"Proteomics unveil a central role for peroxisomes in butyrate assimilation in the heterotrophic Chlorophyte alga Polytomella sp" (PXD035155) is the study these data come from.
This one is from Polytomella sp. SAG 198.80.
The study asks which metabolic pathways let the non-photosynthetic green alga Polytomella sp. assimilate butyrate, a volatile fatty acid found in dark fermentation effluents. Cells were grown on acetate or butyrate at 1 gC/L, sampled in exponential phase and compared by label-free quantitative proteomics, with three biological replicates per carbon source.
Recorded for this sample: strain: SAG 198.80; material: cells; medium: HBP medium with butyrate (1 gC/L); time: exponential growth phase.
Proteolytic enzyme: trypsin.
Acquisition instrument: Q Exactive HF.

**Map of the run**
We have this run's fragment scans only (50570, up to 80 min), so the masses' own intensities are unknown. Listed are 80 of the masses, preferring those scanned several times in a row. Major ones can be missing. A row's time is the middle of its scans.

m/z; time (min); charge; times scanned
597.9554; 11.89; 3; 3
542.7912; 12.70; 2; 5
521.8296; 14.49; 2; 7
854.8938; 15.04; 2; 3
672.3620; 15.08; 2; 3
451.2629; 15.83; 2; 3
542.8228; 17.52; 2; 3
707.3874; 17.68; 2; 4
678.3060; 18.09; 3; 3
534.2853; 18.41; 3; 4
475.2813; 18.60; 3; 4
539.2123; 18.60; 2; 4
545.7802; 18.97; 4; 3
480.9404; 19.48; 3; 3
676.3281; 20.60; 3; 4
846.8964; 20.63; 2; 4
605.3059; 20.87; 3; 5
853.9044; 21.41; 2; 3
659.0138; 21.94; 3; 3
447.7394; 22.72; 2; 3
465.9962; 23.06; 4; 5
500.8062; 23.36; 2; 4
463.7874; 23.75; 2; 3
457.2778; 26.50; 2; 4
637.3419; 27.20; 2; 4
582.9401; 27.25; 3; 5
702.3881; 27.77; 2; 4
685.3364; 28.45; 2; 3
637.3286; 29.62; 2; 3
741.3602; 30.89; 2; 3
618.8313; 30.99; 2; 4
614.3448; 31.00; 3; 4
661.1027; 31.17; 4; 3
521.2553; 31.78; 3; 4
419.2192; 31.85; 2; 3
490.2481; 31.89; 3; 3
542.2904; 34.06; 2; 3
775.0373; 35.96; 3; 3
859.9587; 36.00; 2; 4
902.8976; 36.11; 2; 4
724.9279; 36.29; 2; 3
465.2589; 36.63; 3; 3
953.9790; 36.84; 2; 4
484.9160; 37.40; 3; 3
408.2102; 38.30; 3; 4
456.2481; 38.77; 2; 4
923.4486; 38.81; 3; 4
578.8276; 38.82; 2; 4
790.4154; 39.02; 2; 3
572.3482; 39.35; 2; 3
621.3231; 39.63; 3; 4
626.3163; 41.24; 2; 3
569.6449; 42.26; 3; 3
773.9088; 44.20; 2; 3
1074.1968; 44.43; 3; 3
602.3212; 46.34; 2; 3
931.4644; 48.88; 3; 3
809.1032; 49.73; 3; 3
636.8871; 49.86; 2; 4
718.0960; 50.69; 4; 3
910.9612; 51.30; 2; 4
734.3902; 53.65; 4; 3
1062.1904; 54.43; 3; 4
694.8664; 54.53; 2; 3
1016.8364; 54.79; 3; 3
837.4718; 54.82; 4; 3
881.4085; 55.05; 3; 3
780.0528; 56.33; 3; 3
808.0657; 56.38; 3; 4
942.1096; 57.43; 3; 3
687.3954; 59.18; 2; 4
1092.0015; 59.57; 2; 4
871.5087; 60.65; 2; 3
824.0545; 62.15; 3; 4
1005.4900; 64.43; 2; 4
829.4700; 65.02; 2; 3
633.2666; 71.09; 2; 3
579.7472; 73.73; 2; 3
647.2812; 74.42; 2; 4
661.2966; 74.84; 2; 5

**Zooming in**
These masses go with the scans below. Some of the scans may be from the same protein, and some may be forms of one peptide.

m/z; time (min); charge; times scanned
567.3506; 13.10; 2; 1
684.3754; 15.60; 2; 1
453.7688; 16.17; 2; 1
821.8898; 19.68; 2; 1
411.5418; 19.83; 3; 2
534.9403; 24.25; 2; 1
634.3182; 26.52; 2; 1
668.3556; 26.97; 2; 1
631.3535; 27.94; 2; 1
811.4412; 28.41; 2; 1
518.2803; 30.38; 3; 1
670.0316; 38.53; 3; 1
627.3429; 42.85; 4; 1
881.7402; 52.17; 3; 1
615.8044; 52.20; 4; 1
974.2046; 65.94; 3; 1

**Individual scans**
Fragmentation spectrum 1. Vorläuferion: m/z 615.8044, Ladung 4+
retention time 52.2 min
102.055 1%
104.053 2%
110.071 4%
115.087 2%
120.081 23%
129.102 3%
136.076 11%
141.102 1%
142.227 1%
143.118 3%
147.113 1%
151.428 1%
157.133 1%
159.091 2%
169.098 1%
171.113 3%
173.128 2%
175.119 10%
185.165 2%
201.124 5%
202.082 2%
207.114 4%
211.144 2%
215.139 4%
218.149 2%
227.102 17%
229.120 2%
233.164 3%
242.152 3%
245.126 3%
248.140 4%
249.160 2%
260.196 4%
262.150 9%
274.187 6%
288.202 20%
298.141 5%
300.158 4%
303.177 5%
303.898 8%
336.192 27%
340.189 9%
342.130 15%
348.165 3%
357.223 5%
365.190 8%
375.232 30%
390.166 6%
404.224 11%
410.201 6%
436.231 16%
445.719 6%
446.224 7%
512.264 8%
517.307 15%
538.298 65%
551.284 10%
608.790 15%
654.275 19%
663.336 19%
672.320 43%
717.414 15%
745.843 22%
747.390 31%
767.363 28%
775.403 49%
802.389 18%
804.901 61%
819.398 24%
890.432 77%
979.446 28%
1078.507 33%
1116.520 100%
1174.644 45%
Ranking:
1. SNSLHDLPDVHQFLDGFYLSR | 99%
From: Protein-serine/threonine kinase (PPAR00522_LOCUS13645, A0A7S0V6I7, Polytomella parva)
Assignments:
ion	m/z
y4	538.298
b12^2	672.320
b10	1078.507
y3	375.232
b7	767.363
b9	979.446
immonium F	120.081
b13^2	745.843
b6	654.275
b14^2	802.389
immonium Y	136.076
y1	175.119
y2	262.150
internal VHQ	365.190
y3-H2O	357.223
immonium H	110.071
y2-NH3	245.126
b2	202.082

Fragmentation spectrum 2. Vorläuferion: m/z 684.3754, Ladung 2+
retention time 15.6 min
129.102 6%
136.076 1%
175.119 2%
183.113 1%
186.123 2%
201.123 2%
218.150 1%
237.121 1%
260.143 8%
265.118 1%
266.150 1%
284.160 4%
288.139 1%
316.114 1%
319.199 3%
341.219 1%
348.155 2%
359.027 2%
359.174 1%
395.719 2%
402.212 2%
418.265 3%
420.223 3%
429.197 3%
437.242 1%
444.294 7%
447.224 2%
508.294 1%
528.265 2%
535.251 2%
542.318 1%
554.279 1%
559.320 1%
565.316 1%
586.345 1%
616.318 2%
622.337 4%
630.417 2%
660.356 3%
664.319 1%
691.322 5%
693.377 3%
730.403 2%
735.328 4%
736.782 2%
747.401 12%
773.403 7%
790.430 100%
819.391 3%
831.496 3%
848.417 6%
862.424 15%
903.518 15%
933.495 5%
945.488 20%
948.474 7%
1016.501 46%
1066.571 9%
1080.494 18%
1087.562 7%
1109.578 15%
Ranking:
1. VTTYLPAGGPHVR | 99%
From: Biotin carboxylase (PPAR00522_LOCUS12095, A0A7S0YER7, Polytomella parva)
Assignments:
ion	m/z
y8	790.430
y9	903.518
y10	1066.571
y8-NH3	773.403
b3-H2O	284.160
y6	622.337
y7	693.377
b4-H2O	447.224
y1	175.119
b2	201.123
y8^2	395.719
y5	565.316
y4	508.294
b2-H2O	183.113
immonium Y	136.076

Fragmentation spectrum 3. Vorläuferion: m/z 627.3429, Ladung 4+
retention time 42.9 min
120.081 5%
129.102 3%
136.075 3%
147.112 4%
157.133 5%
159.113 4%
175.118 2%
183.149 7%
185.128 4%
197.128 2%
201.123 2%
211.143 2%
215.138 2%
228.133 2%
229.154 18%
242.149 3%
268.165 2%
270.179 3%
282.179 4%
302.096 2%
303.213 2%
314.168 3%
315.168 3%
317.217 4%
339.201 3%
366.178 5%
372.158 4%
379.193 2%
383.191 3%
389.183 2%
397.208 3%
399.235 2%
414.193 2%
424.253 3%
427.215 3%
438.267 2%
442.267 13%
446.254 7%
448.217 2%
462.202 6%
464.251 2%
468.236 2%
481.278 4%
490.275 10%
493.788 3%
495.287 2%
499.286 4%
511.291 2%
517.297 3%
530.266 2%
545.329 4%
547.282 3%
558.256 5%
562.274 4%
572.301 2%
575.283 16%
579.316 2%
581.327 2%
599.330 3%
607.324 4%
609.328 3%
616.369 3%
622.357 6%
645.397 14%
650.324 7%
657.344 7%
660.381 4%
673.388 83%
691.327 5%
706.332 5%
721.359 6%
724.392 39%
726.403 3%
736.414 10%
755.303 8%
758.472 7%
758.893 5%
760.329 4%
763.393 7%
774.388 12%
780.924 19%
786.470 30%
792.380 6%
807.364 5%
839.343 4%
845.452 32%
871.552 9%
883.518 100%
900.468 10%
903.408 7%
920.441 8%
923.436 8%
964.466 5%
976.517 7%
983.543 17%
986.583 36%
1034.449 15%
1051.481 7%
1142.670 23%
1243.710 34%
Ranking:
1. IQVEHPVTEMVTGVDLIKEQIK | 90%
From: Biotin carboxylase (PPAR00522_LOCUS12095, A0A7S0YER7, Polytomella parva)
Assignments:
ion	m/z
y8	986.583
y11	1243.710
y10	1142.670
y5	645.397
y7	871.552
y6	758.472
y11^2	622.357
b5	607.324
y1	147.112
y4-H2O	499.286
y1-H2O	129.102
y4	517.297
b2	242.149

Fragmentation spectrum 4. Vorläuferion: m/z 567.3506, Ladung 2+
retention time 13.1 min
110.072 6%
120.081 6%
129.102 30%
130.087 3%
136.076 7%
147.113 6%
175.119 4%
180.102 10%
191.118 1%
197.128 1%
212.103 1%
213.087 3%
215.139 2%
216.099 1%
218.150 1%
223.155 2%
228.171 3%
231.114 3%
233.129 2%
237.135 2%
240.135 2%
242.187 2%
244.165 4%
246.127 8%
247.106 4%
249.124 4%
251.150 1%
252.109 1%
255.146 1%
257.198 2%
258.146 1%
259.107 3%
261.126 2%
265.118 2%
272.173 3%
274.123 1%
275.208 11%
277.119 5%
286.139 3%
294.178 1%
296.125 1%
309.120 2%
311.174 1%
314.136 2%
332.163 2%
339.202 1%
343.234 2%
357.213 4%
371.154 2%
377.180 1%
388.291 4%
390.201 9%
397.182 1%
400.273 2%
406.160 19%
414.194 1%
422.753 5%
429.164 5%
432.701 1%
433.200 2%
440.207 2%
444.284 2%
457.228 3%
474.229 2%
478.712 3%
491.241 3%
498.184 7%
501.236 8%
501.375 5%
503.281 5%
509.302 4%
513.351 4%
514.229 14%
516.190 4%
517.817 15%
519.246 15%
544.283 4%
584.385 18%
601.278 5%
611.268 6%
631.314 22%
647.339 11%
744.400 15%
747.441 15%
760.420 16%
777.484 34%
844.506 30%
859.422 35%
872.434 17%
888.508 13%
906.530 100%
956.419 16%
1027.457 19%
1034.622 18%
Ranking:
1. VKEFELIKK | 99%
From: 50S ribosomal protein L5, chloroplastic (PPAR00522_LOCUS14896, A0A7S0V900, Polytomella parva)
Assignments:
ion	m/z
y7	906.530
y6	777.484
y1-H2O	129.102
internal EFE	406.160
y8	1034.622
y8^2	517.817
internal EFEL	519.246
y2	275.208
internal FEL	390.201
immonium F	120.081
y1	147.113
y4	501.375
b3	357.213
y8-NH3^2	509.302
y3	388.291
y1-NH3	130.087
b2	228.171
y2-H2O	257.198
b3-H2O	339.202

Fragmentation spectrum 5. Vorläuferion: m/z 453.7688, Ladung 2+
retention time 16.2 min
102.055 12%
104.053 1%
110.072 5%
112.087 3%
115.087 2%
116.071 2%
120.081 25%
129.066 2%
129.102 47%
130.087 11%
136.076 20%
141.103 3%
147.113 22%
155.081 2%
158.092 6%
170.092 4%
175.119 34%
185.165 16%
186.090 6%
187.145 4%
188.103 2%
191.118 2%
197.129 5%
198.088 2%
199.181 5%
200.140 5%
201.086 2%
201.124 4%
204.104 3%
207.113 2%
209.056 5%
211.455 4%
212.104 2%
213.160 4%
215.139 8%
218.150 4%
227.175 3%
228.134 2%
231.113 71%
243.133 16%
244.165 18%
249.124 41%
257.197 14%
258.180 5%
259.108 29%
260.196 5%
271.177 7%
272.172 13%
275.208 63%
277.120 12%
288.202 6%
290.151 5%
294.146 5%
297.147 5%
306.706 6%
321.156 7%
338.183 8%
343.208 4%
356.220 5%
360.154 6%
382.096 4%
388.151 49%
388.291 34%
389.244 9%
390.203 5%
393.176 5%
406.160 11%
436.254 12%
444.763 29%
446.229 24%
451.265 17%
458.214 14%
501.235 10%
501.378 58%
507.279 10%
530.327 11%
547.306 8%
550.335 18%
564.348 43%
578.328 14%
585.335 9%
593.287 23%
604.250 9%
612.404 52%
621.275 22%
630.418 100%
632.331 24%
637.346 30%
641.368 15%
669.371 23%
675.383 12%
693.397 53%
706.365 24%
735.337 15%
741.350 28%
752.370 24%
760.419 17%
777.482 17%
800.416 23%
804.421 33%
Relative to scan 4, this peptide measures about 227.16 Da lighter. Shared peaks include that scan's y1, y2, y3, y4 and y6.
Ranking:
1. EFELIKK | 99%
From: 50S ribosomal protein L5, chloroplastic (PPAR00522_LOCUS14896, A0A7S0V900, Polytomella parva)
Assignments:
ion	m/z
y5	630.418
y2	275.208
y4	501.378
y5-H2O	612.404
b3-H2O	388.151
y1-H2O	129.102
a2	249.124
y3	388.291
b2-H2O	259.108
precursor-H2O^2	444.763
immonium F	120.081
b5	632.331
y1	147.113
b6	760.419
y6	777.482
internal EL	243.133
y2-H2O	257.197
b2	277.120
a1	102.055
y1-NH3	130.087
b3	406.160
b4-H2O	501.235
y6^2	389.244
internal EL-CO	215.139
y5-H2O^2	306.706
internal LI-CO	199.181
y2-NH3	258.180
internal FEL	390.203
internal ELI	356.220
internal LI	227.175

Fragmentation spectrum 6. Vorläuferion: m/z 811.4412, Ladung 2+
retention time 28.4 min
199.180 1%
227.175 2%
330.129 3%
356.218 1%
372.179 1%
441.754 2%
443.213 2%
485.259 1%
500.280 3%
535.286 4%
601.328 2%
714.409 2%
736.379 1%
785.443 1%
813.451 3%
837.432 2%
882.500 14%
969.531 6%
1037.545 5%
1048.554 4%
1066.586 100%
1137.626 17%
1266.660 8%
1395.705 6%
Ranking:
1. LLEEAPSPALTPEVR | 99%
From: Biotin carboxylase (PPAR00522_LOCUS12095, A0A7S0YER7, Polytomella parva)
Assignments:
ion	m/z
y10	1066.586
y11	1137.626
y8	882.500
y12	1266.660
y13	1395.705
y9	969.531
internal EEA	330.129
y4	500.280
y5	601.328
b8	837.432
y6	714.409
y8^2	441.754
internal LEEA	443.213
b2	227.175
a2	199.180
b3	356.218
y7	785.443
b4	485.259

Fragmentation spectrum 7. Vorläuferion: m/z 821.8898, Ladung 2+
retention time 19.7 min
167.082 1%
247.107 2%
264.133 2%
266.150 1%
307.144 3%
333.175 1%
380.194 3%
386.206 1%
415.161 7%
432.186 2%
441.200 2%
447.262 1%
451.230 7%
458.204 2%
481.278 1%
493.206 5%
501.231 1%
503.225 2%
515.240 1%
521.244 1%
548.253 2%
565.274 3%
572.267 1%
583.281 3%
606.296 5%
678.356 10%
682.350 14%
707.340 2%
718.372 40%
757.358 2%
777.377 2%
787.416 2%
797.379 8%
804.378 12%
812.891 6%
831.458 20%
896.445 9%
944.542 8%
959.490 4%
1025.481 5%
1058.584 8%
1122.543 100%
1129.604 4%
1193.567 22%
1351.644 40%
Ranking:
1. QYGTAPEVDVYGSTR | 99%
From: Protein-serine/threonine kinase (PPAR00522_LOCUS13645, A0A7S0V6I7, Polytomella parva)
Assignments:
ion	m/z
y10	1122.543
y13	1351.644
y11	1193.567
y6	682.350
y8	896.445
y7	797.379
precursor-H2O^2	812.891
y9	1025.481
y5-H2O	565.274
y5	583.281
b4-H2O	432.186
b5-H2O	503.225
a2	264.133
b5	521.244

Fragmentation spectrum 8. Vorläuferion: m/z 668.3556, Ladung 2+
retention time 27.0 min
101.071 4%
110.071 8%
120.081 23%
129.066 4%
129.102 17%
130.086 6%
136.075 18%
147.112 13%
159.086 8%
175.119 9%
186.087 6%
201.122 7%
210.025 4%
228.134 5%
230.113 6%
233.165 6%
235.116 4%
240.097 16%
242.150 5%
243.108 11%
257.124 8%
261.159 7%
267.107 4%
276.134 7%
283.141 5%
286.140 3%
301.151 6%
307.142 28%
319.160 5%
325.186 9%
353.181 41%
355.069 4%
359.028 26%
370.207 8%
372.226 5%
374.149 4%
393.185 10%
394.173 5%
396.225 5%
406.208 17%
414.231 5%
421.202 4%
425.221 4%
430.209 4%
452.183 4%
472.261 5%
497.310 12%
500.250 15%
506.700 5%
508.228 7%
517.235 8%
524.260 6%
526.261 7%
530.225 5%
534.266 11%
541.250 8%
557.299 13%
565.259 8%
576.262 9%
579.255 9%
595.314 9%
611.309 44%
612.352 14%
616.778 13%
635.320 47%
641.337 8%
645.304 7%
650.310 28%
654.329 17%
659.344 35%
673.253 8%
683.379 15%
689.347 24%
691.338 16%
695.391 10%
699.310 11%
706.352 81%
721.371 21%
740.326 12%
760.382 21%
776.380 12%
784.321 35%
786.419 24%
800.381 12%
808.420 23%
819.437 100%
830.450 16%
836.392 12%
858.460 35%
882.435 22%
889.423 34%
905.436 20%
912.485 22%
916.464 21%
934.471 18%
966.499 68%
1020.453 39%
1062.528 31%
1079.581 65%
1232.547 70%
Ranking:
1. QQLFLATQVC[+57.0215]K | 99%
From: Uncharacterized protein (PPAR00522_LOCUS1817, A0A7S0UKN2, Polytomella parva)
Assignments:
ion	m/z
y7	819.437
y6	706.352
y8	966.499
y9	1079.581
y5	635.320
b3-NH3	353.181
precursor-H2O^2	659.344
y2	307.142
immonium F	120.081
b8-H2O	912.485
y3	406.208
y1-H2O	129.102
b2-NH3	240.097
b6-H2O	683.379
b4-NH3	500.250
b5-H2O	612.352
y1	147.112
y4	534.266
b3	370.207
b2	257.124
y1-NH3	130.086
internal ATQ	301.151
internal ATQ-H2O	283.141
internal LATQ	414.231
a1	101.071

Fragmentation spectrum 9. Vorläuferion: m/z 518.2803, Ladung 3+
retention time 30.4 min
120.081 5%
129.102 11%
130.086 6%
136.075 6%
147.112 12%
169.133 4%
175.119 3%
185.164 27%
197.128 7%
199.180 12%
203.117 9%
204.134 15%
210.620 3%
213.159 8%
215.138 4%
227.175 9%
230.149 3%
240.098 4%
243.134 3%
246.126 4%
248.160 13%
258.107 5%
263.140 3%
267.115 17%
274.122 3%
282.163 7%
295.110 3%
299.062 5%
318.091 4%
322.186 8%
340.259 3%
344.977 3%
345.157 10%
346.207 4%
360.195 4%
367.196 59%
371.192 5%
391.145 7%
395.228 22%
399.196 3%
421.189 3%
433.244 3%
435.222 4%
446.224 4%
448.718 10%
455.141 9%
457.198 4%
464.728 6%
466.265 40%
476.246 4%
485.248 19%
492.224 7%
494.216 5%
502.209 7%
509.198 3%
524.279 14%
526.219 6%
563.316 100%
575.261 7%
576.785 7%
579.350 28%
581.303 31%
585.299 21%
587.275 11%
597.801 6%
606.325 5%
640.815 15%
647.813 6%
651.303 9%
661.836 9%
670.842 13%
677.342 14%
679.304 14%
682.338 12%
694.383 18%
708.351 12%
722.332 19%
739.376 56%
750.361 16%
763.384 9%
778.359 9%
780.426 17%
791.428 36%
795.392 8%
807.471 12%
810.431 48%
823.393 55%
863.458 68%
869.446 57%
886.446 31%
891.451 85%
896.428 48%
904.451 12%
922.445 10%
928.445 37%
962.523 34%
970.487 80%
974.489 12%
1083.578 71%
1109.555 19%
Ranking: unassigned

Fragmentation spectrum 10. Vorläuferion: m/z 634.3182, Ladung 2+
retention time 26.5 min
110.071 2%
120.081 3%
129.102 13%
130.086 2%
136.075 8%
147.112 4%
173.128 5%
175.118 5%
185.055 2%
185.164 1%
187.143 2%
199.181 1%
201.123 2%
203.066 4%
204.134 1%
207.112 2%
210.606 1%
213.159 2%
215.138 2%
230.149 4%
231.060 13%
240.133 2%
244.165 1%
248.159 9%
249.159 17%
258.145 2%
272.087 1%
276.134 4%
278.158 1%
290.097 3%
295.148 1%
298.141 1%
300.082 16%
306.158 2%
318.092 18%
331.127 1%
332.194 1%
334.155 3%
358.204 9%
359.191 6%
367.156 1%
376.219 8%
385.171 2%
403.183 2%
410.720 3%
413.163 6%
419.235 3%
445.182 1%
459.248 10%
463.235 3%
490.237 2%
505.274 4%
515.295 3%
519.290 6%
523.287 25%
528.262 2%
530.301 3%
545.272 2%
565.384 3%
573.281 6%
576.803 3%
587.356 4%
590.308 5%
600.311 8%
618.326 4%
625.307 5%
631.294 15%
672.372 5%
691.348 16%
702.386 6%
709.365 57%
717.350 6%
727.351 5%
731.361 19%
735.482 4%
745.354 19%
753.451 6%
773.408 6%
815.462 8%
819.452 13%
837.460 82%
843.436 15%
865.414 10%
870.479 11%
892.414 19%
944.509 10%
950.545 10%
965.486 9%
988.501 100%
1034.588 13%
Ranking:
1. DDSIKWFQTK | 99%
From: 50S ribosomal protein L5, chloroplastic (PPAR00522_LOCUS14896, A0A7S0V900, Polytomella parva)
Assignments:
ion	m/z
y6	837.460
y5	709.365
y4	523.287
b7	892.414
b6	745.354
b3	318.092
y5-H2O	691.348
b3-H2O	300.082
b2	231.060
y1-H2O	129.102
y6-H2O	819.452
y7	950.545
y3-H2O	358.204
y2	248.159
y3	376.219
b4-H2O	413.163
y8^2	519.290
a6	717.350
y3-NH3	359.191
precursor-H2O^2	625.307
internal KWFQ	590.308
internal SI-CO	173.128
y4-H2O	505.274
y1	147.112
a2	203.066
internal FQ	276.134
y2-H2O	230.149
internal SIKW	515.295
immonium F	120.081
y9^2	576.803
y6^2	419.235
internal WF	334.155
a3	290.097
y6-NH3^2	410.720
y1-NH3	130.086
internal SI	201.123
internal WF-CO	306.158

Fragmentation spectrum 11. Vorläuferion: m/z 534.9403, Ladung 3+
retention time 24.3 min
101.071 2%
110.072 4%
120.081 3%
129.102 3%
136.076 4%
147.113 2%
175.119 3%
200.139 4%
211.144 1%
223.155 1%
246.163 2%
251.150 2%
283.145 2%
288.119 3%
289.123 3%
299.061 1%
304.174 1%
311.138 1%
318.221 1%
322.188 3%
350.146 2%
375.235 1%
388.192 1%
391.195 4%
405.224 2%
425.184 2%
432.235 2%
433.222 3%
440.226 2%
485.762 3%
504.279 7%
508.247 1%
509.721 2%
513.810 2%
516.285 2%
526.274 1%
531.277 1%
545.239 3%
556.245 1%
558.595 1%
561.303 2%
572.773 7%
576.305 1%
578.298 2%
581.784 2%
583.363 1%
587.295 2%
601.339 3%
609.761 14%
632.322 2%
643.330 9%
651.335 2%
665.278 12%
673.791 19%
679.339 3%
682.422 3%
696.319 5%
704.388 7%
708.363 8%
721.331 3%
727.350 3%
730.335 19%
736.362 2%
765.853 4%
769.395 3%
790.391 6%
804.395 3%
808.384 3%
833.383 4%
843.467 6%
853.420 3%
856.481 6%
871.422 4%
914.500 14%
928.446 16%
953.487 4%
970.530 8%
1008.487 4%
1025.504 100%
Ranking:
1. GAQAIHPGYGFLSER | 99%
From: Biotin carboxylase (PPAR00522_LOCUS12095, A0A7S0YER7, Polytomella parva)
Assignments:
ion	m/z
y9	1025.504
y8	928.446
y6	708.363
y4	504.279
y10-H2O^2	572.773
y7	871.422
y3	391.195
immonium H	110.072
y9-NH3	1008.487
immonium Y	136.076
y7-H2O	853.420
immonium F	120.081
y1	175.119
internal AIH	322.188
y10^2	581.784
internal IHPG	405.224
b6	578.298
internal IH	251.150
a2	101.071
y5	651.335
internal IH-CO	223.155
b4-NH3	311.138

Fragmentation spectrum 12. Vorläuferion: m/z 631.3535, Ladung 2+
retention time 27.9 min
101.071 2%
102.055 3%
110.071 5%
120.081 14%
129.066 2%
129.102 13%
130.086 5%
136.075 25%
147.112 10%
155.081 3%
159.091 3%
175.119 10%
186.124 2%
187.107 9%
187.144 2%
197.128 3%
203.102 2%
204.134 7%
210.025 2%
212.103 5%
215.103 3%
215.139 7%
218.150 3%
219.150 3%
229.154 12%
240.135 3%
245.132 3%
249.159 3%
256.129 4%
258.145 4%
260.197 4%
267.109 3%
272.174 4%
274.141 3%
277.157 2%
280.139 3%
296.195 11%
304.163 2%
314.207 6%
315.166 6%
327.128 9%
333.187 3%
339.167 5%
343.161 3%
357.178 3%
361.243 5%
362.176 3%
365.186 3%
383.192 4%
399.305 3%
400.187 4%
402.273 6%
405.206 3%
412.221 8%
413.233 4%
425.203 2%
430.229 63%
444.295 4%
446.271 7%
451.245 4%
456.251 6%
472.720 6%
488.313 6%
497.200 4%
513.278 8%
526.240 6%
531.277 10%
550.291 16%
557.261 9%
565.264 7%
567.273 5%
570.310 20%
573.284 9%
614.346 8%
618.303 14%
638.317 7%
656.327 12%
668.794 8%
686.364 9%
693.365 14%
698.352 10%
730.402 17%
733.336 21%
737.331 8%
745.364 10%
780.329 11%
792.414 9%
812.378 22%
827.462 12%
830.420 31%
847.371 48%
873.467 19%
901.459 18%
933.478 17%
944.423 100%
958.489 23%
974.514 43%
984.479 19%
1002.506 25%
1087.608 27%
Ranking: no peptide assigned

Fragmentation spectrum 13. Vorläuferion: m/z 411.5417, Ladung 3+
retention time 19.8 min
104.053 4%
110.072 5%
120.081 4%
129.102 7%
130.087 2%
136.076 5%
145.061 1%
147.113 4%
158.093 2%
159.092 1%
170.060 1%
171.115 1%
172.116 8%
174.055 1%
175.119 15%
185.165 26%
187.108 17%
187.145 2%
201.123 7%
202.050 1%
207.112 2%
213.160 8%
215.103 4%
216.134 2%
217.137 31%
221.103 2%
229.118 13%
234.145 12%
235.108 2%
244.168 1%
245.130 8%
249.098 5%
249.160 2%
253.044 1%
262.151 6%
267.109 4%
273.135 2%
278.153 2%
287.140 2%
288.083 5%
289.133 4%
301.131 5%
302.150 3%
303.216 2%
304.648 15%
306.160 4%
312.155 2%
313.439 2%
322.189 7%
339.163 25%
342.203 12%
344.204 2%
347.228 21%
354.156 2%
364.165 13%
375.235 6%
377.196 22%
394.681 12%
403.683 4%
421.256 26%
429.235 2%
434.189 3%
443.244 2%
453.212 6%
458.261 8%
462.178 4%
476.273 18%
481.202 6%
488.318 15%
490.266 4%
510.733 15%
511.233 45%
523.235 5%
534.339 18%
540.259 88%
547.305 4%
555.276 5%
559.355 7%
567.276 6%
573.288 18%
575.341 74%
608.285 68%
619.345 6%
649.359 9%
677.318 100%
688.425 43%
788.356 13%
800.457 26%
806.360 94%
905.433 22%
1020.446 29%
Ranking:
1. VIDVEHYAMR | 99%
From: Uncharacterized protein (PPAR00522_LOCUS1817, A0A7S0UKN2, Polytomella parva)
Assignments:
ion	m/z
y5	677.318
y6	806.360
y4	540.259
y8	1020.446
a2	185.165
y5^2	339.163
y3	377.196
y7	905.433
internal DV-CO	187.108
y1	175.119
y8^2	510.733
y6-H2O	788.356
internal ID	229.118
y6-H2O^2	394.681
b2	213.160
internal ID-CO	201.123
y9^2	567.276
internal DVEH	481.202
immonium Y	136.076
immonium H	110.072
y4-NH3	523.235
internal EH-H2O	249.098
internal HY	301.131
immonium M	104.053
y6^2	403.683
y2-NH3	289.133
y2	306.160
internal DV	215.103
internal EH	267.109
y1-NH3	158.093
internal YA	235.108
internal HY-CO	273.135
internal YA-CO	207.112

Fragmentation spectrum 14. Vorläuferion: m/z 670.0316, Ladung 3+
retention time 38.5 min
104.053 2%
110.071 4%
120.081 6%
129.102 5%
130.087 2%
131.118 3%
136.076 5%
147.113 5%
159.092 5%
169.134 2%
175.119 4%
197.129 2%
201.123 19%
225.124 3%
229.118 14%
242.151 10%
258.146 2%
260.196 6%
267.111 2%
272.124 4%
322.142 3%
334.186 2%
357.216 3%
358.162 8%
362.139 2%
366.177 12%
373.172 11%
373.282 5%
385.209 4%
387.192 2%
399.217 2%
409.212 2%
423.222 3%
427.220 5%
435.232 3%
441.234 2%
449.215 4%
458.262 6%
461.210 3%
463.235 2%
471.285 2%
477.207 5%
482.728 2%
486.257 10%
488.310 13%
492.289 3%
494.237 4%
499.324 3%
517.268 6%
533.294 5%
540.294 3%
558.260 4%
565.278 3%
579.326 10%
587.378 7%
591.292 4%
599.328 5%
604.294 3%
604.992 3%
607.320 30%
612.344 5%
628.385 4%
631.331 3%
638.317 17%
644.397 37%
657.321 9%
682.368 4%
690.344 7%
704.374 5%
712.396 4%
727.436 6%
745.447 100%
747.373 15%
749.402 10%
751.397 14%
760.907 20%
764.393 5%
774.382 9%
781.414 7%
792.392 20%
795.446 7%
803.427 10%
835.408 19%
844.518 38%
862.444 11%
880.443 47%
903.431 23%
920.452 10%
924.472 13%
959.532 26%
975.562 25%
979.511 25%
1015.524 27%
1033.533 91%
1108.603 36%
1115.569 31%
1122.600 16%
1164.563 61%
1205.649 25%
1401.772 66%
Compared with scan 3, the neutral mass is about 498.27 Da lighter. The peaks in common include scan 3's b2, b5 and y1. Shifted by that mass: scan 3's y6 to 260.196 (y2 here), y7 to 373.282 (y3 here), y8 to 488.310 (y4 here), y10 to 644.397 (y6 here), y11 to 745.447 (y7 here).
Ranking:
1. IQVEHPVTEMVTGVDLIK | 99%
From: Biotin carboxylase (PPAR00522_LOCUS12095, A0A7S0YER7, Polytomella parva)
Assignments:
ion	m/z
y7	745.447
b9	1033.533
y13	1401.772
b10	1164.563
y8	844.518
y6	644.397
b5	607.320
b9-H2O	1015.524
y11	1205.649
y9	975.562
internal VT	201.123
internal VE	229.118
y4	488.310
internal VEH	366.177
internal TGVD	373.172
a5	579.326
b2	242.151
y5	587.378
b9^2	517.268
y7-H2O	727.436
y2	260.196
b6	704.374
y1-H2O	129.102
internal PVTE	427.220
y3	373.282
y1	147.113
internal PVTEM	558.260
internal GVD	272.124
immonium H	110.071
internal GVDL	385.209
internal QVEH	494.237
internal VTEM	461.210
b2-NH3	225.124
internal VTGV	357.216
internal HPVT	435.232
y4-NH3	471.285
internal PV	197.129
internal HPV	334.186
internal TEM	362.139
internal VTG	258.146
internal EH	267.111
y1-NH3	130.087
internal PV-CO	169.134
immonium M	104.053

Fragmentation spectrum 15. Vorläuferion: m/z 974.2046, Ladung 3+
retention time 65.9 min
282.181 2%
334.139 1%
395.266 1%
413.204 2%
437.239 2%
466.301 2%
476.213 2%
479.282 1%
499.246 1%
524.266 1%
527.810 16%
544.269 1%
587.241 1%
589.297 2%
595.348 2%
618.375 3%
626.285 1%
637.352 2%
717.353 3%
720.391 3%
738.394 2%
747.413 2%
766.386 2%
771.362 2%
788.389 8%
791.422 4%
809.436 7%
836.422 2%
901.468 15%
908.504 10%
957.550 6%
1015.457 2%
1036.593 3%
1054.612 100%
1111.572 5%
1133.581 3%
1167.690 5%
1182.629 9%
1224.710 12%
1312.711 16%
Ranking:
1. AFADALQAIPIALAENSGLPPIESLTAVK | 90%
From: Uncharacterized protein (PPAR00522_LOCUS1817, A0A7S0UKN2, Polytomella parva)
Assignments:
ion	m/z
y10	1054.612
y10^2	527.810
b9	901.468
y12	1224.710
b12	1182.629
b8	788.389
y9	957.550
y11	1167.690
b7	717.353
y10-H2O	1036.593
y6	618.375
b6	589.297
internal AIP	282.181
internal PPIE	437.239
internal PIALA	466.301
y7	747.413
internal PPIESL	637.352
b5	476.213
b8-NH3	771.362
y9^2	479.282
internal AIPI	395.266
internal PPIES	524.266
internal FAD	334.139

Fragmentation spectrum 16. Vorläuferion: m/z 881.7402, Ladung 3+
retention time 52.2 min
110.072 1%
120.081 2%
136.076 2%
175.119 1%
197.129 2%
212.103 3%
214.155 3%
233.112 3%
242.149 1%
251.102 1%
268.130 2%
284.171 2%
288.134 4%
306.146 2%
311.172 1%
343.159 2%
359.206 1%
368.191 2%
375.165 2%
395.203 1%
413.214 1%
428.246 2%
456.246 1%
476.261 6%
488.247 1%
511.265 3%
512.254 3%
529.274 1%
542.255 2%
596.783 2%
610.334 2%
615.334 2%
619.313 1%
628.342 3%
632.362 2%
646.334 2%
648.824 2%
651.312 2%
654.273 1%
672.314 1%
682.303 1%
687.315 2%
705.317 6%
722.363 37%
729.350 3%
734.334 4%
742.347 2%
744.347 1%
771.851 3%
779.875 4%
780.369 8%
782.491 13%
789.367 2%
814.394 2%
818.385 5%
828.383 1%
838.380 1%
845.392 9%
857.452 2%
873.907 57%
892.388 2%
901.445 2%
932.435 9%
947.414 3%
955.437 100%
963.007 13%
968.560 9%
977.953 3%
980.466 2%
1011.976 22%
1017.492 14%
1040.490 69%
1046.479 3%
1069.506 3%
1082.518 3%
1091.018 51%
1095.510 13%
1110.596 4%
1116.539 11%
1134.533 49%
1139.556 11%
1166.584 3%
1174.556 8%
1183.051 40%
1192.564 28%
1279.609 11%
Ranking:
1. YDPSTGIYGMDFYVC[+57.0215]LERPGFR | 99%
From: 50S ribosomal protein L5, chloroplastic (PPAR00522_LOCUS14896, A0A7S0V900, Polytomella parva)
Assignments:
ion	m/z
y15^2	955.437
y17^2	1040.490
y14^2	873.907
y18^2	1091.018
y19^2	1134.533
y20^2	1183.051
y11^2	722.363
y16^2	1011.976
y8-NH3	1017.492
y10-NH3	1279.609
y13^2	845.392
y20-NH3^2	1174.556
y4	476.261
y12^2	779.875
b7	734.334
y7-NH3	857.452
immonium Y	136.076
internal PSTG	343.159
y5	632.362
y5-NH3	615.334
immonium F	120.081
y10^2	648.824
internal PSTGI	456.246
a2	251.102
y1	175.119

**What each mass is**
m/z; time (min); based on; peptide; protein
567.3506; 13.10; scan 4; VKEFELIKK; 50S ribosomal protein L5, chloroplastic (A0A7S0V900)
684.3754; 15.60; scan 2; VTTYLPAGGPHVR; Biotin carboxylase (A0A7S0YER7)
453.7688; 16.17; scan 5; EFELIKK; 50S ribosomal protein L5, chloroplastic (A0A7S0V900)
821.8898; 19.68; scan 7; QYGTAPEVDVYGSTR; Protein-serine/threonine kinase (A0A7S0V6I7)
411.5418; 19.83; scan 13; VIDVEHYAMR; Uncharacterized protein (A0A7S0UKN2)
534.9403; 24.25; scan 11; GAQAIHPGYGFLSER; Biotin carboxylase (A0A7S0YER7)
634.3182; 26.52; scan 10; DDSIKWFQTK; 50S ribosomal protein L5, chloroplastic (A0A7S0V900)
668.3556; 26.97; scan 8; QQLFLATQVC[+57.0215]K; Uncharacterized protein (A0A7S0UKN2)
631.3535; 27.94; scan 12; unassigned; -
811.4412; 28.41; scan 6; LLEEAPSPALTPEVR; Biotin carboxylase (A0A7S0YER7)
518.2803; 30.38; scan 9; unassigned; -
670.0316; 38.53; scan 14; IQVEHPVTEMVTGVDLIK; Biotin carboxylase (A0A7S0YER7)
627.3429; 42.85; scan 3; IQVEHPVTEMVTGVDLIKEQIK; Biotin carboxylase (A0A7S0YER7)
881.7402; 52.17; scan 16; YDPSTGIYGMDFYVC[+57.0215]LERPGFR; 50S ribosomal protein L5, chloroplastic (A0A7S0V900)
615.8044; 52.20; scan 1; SNSLHDLPDVHQFLDGFYLSR; Protein-serine/threonine kinase (A0A7S0V6I7)
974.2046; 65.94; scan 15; AFADALQAIPIALAENSGLPPIESLTAVK; Uncharacterized protein (A0A7S0UKN2)

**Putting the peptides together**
- Scans 1 and 7: 2 peptides of Protein-serine/threonine kinase (PPAR00522_LOCUS13645, A0A7S0V6I7, Polytomella parva). These scans cover residues 164-184 and 233-247 of its 391 residues.
- Scans 2, 3, 6, 11 and 14: 5 peptides of Biotin carboxylase (PPAR00522_LOCUS12095, A0A7S0YER7, Polytomella parva). These scans cover residues 114-128, 278-292, 332-353 and 394-406 of its 510 residues.
- Scans 4, 5, 10 and 16: 4 peptides of 50S ribosomal protein L5, chloroplastic (PPAR00522_LOCUS14896, A0A7S0V900, Polytomella parva). These scans cover residues 85-93, 115-136 and 156-165 of its 177 residues.
- Scans 8, 13 and 15: 3 peptides of Uncharacterized protein (PPAR00522_LOCUS1817, A0A7S0UKN2, Polytomella parva). These scans cover residues 25-63 and 100-110 of its 124 residues.